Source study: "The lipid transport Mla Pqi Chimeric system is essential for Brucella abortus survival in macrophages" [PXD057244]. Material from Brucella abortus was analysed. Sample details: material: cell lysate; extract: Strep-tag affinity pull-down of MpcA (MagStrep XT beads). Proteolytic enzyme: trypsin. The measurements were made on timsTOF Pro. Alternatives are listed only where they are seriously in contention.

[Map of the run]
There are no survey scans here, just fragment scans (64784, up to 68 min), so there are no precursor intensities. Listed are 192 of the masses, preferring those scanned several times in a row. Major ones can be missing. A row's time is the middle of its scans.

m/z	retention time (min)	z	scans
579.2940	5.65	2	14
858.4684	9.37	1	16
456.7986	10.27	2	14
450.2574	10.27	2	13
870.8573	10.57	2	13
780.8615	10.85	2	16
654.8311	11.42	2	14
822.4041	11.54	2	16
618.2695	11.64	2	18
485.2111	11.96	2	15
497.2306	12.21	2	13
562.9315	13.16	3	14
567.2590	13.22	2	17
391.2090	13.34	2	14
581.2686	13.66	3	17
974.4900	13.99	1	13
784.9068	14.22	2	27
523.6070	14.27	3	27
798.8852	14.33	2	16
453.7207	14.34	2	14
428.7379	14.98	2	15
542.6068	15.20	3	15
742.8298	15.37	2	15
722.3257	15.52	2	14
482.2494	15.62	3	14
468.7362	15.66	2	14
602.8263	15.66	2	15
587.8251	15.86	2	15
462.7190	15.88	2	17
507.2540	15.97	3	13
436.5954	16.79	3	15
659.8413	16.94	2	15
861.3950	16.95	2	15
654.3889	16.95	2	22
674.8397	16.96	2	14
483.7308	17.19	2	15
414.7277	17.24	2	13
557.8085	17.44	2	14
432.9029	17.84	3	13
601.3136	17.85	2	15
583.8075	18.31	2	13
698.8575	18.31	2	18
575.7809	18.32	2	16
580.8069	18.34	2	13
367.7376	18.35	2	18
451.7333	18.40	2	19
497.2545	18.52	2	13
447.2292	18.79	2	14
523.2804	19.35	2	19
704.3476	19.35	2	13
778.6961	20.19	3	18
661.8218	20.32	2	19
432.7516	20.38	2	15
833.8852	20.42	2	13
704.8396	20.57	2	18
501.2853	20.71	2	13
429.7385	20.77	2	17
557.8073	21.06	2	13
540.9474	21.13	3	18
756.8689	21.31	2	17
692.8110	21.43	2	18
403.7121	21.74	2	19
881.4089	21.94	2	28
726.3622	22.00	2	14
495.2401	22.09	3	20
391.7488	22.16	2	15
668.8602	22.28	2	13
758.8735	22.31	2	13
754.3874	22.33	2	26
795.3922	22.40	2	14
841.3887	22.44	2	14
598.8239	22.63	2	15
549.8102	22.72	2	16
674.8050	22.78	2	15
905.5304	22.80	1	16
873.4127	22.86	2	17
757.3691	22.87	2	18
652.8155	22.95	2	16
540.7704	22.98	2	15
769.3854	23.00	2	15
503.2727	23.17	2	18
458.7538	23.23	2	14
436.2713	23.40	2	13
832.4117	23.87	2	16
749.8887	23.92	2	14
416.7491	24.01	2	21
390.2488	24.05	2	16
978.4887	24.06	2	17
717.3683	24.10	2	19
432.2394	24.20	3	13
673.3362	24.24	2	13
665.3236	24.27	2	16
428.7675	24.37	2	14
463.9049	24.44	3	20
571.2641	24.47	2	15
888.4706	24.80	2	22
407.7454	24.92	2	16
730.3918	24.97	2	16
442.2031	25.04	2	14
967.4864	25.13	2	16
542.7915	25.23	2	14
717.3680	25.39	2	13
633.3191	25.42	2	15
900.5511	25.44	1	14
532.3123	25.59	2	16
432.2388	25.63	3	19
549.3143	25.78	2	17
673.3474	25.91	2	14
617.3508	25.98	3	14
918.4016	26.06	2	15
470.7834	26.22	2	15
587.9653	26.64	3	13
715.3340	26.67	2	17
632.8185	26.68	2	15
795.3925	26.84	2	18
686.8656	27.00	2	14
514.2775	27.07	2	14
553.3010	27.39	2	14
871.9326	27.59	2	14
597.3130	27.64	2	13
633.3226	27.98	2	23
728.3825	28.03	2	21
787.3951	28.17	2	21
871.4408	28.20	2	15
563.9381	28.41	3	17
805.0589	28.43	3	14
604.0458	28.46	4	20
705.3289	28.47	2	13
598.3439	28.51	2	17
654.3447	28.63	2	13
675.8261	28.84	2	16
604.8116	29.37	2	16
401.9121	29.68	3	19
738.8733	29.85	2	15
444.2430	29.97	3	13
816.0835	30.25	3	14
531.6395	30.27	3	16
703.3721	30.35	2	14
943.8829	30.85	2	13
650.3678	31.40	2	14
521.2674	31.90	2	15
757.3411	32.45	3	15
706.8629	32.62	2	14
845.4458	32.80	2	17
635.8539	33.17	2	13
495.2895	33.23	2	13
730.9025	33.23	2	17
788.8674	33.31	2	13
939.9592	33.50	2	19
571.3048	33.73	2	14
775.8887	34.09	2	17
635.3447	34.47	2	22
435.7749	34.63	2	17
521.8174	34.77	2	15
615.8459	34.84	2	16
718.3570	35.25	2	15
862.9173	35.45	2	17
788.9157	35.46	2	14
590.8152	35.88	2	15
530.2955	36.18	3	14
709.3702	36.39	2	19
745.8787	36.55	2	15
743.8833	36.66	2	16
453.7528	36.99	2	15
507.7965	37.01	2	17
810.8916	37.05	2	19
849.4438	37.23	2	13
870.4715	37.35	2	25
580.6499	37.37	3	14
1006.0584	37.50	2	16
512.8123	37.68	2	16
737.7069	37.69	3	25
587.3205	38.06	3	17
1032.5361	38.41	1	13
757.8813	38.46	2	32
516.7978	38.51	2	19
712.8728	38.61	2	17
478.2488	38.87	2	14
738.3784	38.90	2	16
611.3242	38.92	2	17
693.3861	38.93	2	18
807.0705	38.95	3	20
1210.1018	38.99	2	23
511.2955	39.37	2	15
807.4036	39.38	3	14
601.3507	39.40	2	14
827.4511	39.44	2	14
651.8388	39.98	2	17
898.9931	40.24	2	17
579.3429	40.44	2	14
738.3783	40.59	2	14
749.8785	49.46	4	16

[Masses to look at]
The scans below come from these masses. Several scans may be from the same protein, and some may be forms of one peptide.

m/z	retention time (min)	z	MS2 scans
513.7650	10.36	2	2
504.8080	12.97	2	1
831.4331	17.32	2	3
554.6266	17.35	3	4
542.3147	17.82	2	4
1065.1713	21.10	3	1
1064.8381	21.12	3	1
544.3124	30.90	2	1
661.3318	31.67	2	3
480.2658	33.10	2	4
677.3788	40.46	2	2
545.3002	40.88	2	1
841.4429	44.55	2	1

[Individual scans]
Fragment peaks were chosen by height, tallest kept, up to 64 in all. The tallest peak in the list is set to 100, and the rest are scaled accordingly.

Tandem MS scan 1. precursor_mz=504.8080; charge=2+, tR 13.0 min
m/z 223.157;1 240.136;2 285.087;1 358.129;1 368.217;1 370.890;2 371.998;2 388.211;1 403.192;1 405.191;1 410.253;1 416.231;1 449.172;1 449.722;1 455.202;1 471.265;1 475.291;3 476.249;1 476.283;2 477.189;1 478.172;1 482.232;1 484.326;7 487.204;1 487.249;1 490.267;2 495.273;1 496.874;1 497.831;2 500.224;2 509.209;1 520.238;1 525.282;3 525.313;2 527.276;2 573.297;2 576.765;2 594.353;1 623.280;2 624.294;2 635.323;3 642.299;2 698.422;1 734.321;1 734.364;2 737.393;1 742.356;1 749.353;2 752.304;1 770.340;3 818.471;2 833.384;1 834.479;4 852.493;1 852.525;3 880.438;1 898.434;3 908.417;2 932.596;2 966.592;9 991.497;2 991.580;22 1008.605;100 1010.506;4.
Peaks accounted for: 484.326: y4; 852.493: y7; 410.253: b3; 525.282: b4; 368.217: b6^2; 834.479: b7
First choice: RRPDLPVR
Reliability: low, 55%
From: Endolytic murein transglycosylase (mltG, Q57EQ5), if the peptide is right

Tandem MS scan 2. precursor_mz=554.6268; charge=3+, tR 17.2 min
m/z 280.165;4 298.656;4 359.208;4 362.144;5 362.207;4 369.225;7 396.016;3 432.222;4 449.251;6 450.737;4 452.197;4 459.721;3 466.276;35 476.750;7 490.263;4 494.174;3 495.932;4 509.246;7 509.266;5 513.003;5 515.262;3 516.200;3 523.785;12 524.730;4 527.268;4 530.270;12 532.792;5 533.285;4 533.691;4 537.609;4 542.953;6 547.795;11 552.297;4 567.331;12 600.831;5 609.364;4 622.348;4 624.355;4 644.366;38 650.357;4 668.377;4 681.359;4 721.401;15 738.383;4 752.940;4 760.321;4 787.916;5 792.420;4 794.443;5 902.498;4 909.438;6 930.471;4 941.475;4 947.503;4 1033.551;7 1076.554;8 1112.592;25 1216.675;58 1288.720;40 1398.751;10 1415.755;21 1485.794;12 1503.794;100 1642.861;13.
Peaks accounted for: 369.225: y3; 466.276: y4; 567.331: y5; 624.355: y6; 721.401: y7; 947.503: y9; 552.297: y10^2; 1216.675: y11; 644.366: y12^2; 1503.794: y14; 787.916: y15^2; 941.475: b9; 449.251: y4-17; 930.471: y9-17; 1398.751: y13-18; 1485.794: y14-18
First choice: SASEALRPEPGTPPPR
Reliability: very high, 99%
From: Endolytic murein transglycosylase (mltG, Q57EQ5)

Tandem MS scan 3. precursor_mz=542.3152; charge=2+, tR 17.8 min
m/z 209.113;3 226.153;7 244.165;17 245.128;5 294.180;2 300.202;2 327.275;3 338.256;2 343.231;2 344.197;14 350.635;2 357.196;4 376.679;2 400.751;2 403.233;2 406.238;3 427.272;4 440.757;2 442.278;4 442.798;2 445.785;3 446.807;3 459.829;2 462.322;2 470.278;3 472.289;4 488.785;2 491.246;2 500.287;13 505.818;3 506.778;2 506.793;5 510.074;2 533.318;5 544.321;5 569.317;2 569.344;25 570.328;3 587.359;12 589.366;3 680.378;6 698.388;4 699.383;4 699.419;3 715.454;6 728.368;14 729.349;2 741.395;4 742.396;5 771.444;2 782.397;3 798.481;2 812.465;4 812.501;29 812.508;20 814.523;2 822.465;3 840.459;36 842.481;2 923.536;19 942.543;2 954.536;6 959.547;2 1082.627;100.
Peaks accounted for: 244.165: y2; 343.231: y3; 587.359: y5; 294.180: y5^2; 715.454: y6; 812.501: y7; 506.793: y9^2; 741.395: b7; 840.459: b8; 226.153: y2-18; 472.289: y4-18; 570.328: y5-17; 923.536: y8-18; 812.465: a8; 344.197: int PFV; 470.278: int PKPF; 569.344: int PKPFV
First choice: AAEPKPFVPK
Reliability: very high, 99%
From: Endolytic murein transglycosylase (mltG, Q57EQ5)

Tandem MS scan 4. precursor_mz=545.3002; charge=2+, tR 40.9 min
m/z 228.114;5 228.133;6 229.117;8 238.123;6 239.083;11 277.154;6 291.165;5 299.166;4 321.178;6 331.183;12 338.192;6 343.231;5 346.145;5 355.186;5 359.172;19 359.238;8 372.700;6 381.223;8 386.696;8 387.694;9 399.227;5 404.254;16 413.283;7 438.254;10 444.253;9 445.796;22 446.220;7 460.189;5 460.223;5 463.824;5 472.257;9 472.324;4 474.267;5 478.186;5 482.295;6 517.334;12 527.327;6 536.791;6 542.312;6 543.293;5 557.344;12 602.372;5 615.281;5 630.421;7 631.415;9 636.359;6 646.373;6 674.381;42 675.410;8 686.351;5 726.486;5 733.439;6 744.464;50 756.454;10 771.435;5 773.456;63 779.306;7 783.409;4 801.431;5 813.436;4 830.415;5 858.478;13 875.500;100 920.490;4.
Peaks accounted for: 291.165: y3; 404.254: y4; 517.334: y5; 630.421: y6; 744.464: y7; 875.500: y8; 438.254: y8^2; 346.145: b3; 460.189: b4; 686.351: b6; 858.478: y8-17; 536.791: p-17^2; 472.257: int MNIL
First choice: DVMNILISGK
Reliability: very high, 99%
From: Endolytic murein transglycosylase (mltG, Q57EQ5)

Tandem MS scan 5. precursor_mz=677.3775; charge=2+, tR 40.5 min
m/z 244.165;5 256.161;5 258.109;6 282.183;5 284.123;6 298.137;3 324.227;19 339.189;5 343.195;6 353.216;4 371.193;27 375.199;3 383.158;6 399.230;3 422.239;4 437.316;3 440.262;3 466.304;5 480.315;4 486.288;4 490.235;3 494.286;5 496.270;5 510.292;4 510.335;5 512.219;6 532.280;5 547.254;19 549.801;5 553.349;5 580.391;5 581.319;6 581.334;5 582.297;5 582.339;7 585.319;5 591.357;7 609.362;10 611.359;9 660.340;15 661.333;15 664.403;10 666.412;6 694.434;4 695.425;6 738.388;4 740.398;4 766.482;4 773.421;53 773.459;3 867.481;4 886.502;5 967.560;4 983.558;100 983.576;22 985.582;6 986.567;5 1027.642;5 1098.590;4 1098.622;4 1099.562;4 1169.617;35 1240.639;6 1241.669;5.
Peaks accounted for: 244.165: y2; 375.199: y3; 490.235: y4; 547.254: y5; 660.340: y6; 773.421: y7; 886.502: y8; 983.558: y9; 1098.590: y10; 549.801: y10^2; 1169.617: y11; 585.319: y11^2; 1240.639: y12; 256.161: b3; 371.193: b4; 581.334: b6; 343.195: a4; 258.109: int AAD; 284.123: int ADP; 324.227: int PIL; 609.362: int PILIGD
First choice: IAADPILIGDMPK
Reliability: very high, 99%
From: Endolytic murein transglycosylase (mltG, Q57EQ5)

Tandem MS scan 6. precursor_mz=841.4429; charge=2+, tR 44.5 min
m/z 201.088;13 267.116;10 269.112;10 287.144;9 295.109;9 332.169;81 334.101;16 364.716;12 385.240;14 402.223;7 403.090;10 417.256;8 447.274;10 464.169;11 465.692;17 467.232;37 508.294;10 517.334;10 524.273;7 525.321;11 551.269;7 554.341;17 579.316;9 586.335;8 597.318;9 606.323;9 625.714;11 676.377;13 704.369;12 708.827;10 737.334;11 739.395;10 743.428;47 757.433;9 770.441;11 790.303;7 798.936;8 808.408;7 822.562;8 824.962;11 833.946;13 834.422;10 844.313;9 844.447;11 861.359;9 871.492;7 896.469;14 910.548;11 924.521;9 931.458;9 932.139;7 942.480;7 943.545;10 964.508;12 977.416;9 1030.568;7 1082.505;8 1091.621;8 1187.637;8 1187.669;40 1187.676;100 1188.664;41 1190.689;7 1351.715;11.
Peaks accounted for: 517.334: y5; 743.428: y7; 943.545: y9; 1187.669: y11; 1188.664: y11 isotope
First choice: SIMYPFTVPEGLTVK
Reliability: high, 90%
From: Endolytic murein transglycosylase (mltG, Q57EQ5)

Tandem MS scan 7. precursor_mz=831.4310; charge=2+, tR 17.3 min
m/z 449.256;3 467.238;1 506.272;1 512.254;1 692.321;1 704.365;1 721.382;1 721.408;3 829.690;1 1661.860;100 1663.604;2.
Peaks accounted for: 721.408: y7; 449.256: y4-17; 704.365: y7-17; 1661.860: p
First choice: SASEALRPEPGTPPPR
Reliability: low, 60%
From: Endolytic murein transglycosylase (mltG, Q57EQ5), if the peptide is right

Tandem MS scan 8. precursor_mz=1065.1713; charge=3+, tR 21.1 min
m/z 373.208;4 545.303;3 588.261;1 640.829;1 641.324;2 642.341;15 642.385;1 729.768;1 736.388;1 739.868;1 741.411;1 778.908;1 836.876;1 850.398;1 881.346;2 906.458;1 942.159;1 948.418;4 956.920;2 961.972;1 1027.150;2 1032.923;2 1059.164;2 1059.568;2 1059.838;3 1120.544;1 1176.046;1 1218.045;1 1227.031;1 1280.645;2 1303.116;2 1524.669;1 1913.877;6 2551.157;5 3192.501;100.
Peaks accounted for: 373.208: y3; 545.303: y5; 642.341: y6; 741.411: y7; 1280.645: y12; 640.829: y12^2; 1303.116: y25^2; 588.261: b5; 956.920: b18^2; 2551.157: b24; 739.868: y14-18^2; 948.418: b18-17^2; 1218.045: b23-17^2; 1059.164: p-17^3; 3192.501: p
First choice: NSEEKPGTNPAEQQSVSEPQNEAVPTAPEK selected as M+1
Reliability: low, 60%
From: Endolytic murein transglycosylase (mltG, Q57EQ5), if the peptide is right

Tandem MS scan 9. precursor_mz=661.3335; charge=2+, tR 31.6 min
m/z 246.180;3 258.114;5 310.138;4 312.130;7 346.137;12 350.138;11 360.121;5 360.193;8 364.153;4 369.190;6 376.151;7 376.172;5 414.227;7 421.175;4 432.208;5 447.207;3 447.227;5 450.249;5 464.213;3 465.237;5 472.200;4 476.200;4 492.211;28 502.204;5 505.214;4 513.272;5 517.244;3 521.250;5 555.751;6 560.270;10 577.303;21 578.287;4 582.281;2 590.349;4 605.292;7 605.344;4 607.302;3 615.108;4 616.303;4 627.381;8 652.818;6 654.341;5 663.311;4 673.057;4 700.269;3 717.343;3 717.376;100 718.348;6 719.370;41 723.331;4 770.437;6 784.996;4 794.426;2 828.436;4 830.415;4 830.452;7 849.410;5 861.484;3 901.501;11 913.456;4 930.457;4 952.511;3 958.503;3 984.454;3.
Peaks accounted for: 521.250: y5; 717.376: y7; 830.452: y8; 901.501: y9; 258.114: b3; 421.175: b4; 492.211: b5; 605.292: b6; 376.172: y3-17; 447.207: y4-17; 464.213: a5; 577.303: a6; 652.818: p-17^2; 350.138: int GEY; 364.153: int EYA
First choice: AGEYAIPVGASMR
Reliability: high, 90%
From: Endolytic murein transglycosylase (mltG, Q57EQ5)

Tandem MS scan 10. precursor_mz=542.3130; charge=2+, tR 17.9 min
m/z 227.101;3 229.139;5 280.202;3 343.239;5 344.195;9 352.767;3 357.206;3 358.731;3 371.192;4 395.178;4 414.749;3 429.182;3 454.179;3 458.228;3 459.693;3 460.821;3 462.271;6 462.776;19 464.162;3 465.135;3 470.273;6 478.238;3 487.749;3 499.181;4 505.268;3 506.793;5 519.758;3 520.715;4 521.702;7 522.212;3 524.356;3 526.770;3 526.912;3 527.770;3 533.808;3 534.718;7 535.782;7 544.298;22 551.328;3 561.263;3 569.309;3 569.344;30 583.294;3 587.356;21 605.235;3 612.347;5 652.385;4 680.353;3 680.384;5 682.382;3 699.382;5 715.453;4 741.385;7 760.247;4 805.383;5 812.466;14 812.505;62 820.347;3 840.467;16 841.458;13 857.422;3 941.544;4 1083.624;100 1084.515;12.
Same precursor as scan 3 and at about the same time. The peaks in common include that scan's b7, b8, y3, y5, y6, y7 and y9^2.
Peaks accounted for: 343.239: y3; 587.356: y5; 715.453: y6; 812.505: y7; 941.544: y8; 506.793: y9^2; 741.385: b7; 840.467: b8; 462.271: y8-18^2; 812.466: a8; 533.808: p-17^2; 1083.624: p; 344.195: int PFV; 569.344: int PKPFV
First choice: AAEPKPFVPK
Reliability: very high, 99%
From: Endolytic murein transglycosylase (mltG, Q57EQ5)

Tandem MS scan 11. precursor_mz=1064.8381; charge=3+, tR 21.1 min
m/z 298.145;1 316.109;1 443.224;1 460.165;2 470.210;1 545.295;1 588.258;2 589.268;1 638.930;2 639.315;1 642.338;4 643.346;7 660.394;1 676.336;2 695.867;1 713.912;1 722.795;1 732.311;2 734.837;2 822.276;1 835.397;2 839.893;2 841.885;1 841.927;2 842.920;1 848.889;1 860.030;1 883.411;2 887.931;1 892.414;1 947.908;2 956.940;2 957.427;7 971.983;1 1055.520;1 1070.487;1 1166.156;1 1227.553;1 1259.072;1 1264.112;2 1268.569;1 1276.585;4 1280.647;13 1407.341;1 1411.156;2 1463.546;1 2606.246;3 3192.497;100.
Peaks accounted for: 545.295: y5; 642.338: y6; 1055.520: y10; 1280.647: y12; 841.927: y16^2; 460.165: b4; 588.258: b5; 957.427: b9; 848.889: b16^2; 892.414: b17^2; 956.940: b18^2; 470.210: b9-18^2; 839.893: b16-18^2; 883.411: b17-18^2; 947.908: b18-18^2; 3192.497: p; 443.224: int QQSV
First choice: NSEEKPGTNPAEQQSVSEPQNEAVPTAPEK
Reliability: high, 90%
From: Endolytic murein transglycosylase (mltG, Q57EQ5)

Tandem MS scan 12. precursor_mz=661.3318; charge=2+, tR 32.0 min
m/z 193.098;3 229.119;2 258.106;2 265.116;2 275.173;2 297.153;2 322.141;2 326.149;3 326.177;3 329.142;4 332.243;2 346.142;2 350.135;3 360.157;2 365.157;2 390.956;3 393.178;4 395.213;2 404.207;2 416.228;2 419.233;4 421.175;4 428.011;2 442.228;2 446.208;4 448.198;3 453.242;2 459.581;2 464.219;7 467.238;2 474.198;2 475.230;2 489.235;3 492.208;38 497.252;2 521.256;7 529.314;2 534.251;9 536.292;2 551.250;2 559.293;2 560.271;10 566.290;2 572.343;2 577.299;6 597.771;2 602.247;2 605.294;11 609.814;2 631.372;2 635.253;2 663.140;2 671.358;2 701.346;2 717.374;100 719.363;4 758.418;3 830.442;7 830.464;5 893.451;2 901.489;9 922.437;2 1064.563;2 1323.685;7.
Same precursor as scan 9 and at about the same time. The peaks in common include scan 9's b3, b4, b5, b6, y5, y7, y8 and y9.
Peaks accounted for: 521.256: y5; 717.374: y7; 830.464: y8; 901.489: y9; 1064.563: y10; 258.106: b3; 421.175: b4; 492.208: b5; 605.294: b6; 474.198: b5-18; 393.178: a4; 464.219: a5; 577.299: a6; 350.135: int GEY
First choice: AGEYAIPVGASMR
Reliability: high, 90%
From: Endolytic murein transglycosylase (mltG, Q57EQ5)

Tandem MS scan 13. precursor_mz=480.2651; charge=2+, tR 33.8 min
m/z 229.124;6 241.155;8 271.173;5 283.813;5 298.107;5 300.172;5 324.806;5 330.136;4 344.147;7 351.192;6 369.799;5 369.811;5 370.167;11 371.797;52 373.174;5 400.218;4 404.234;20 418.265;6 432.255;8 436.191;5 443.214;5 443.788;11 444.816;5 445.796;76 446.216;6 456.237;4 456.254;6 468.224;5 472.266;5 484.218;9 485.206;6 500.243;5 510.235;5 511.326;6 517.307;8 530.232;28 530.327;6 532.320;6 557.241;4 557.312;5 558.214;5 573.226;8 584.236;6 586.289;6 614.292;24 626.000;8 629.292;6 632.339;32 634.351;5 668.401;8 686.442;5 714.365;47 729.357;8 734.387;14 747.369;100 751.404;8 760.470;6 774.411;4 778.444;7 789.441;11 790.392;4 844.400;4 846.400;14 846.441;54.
Peaks accounted for: 404.234: y3; 517.307: y4; 632.339: y5; 747.369: y6; 846.441: y7; 443.214: b4; 729.357: y6-18; 344.147: int DDL
First choice: LVDDLWAK
Reliability: very high, 99%
From: Endolytic murein transglycosylase (mltG, Q57EQ5)

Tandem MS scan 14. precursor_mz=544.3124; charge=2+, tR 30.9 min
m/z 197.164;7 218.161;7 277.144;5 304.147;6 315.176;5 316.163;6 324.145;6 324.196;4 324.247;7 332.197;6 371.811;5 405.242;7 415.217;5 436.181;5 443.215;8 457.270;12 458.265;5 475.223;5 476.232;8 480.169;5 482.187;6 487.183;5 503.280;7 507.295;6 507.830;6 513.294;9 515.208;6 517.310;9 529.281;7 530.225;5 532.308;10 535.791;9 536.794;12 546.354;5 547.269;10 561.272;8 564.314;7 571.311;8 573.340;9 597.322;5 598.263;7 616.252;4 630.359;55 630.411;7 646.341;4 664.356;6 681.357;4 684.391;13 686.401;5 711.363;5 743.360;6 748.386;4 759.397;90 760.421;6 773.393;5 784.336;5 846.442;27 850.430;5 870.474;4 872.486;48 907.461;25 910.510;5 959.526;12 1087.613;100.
Against scan 13, this peptide measures about 128.09 Da heavier. Recurring here: that scan's y4 and y7. Shifted by that mass: that scan's b4 to 571.311 (b5 here).
Peaks accounted for: 517.310: y4; 846.442: y7; 959.526: y8; 571.311: b5; 684.391: b6; 870.474: b7; 535.791: p-17^2; 1087.613: p
First choice: KLVDDLWAK
Reliability: high, 90%
Also possible: TLIEGPLTSR selected as M+1 [very low, 5%]
The fragments do not clearly separate these candidates.
From: Endolytic murein transglycosylase (mltG, Q57EQ5)

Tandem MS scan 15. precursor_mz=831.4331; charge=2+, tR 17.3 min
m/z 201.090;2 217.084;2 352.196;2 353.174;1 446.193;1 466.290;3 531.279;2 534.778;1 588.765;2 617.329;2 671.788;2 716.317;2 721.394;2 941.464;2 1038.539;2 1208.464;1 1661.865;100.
Peaks accounted for: 721.394: y7; 446.193: b5; 941.464: b9; 1038.539: b10; 352.196: y3-17; 1661.865: p
First choice: SASEALRPEPGTPPPR
Reliability: low, 60%
From: Endolytic murein transglycosylase (mltG, Q57EQ5), if the peptide is right

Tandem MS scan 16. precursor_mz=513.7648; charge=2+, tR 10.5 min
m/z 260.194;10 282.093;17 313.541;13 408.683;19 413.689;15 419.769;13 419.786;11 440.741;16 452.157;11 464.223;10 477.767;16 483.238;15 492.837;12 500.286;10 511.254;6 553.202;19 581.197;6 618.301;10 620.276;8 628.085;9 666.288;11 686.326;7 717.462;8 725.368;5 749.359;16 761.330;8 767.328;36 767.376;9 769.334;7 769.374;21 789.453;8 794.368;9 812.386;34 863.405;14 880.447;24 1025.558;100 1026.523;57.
Peaks accounted for: 260.194: y2; 618.301: y5; 812.386: y7; 767.328: b7; 794.368: y7-18; 863.405: b8-17; 1026.523: p
First choice: TLGHENDLK
Reliability: high, 90%
From: Endolytic murein transglycosylase (mltG, Q57EQ5)

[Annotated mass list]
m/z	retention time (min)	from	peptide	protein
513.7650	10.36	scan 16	TLGHENDLK	mltG
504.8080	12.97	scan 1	RRPDLPVR (uncertain)	mltG, if the peptide is right
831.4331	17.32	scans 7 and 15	SASEALRPEPGTPPPR (uncertain)	mltG, if the peptide is right
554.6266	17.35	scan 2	SASEALRPEPGTPPPR	mltG
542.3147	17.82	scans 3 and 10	AAEPKPFVPK	mltG
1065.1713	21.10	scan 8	NSEEKPGTNPAEQQSVSEPQNEAVPTAPEK selected as M+1 (uncertain)	mltG, if the peptide is right
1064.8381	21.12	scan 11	NSEEKPGTNPAEQQSVSEPQNEAVPTAPEK	mltG
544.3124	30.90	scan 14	KLVDDLWAK	mltG
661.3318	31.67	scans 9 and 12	AGEYAIPVGASMR	mltG
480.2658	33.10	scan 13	LVDDLWAK	mltG
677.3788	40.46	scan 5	IAADPILIGDMPK	mltG
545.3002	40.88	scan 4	DVMNILISGK	mltG
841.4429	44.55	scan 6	SIMYPFTVPEGLTVK	mltG

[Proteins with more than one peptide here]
- Scans 2, 3, 4, 5, 6, 9, 10, 11, 12, 13, 14 and 16: 10 peptides of Endolytic murein transglycosylase (mltG, Q57EQ5). These scans cover residues 2-57, 141-187, 193-205 and 239-247 of its 412 residues. Scans 1, 7, 8 and 15 may belong here too.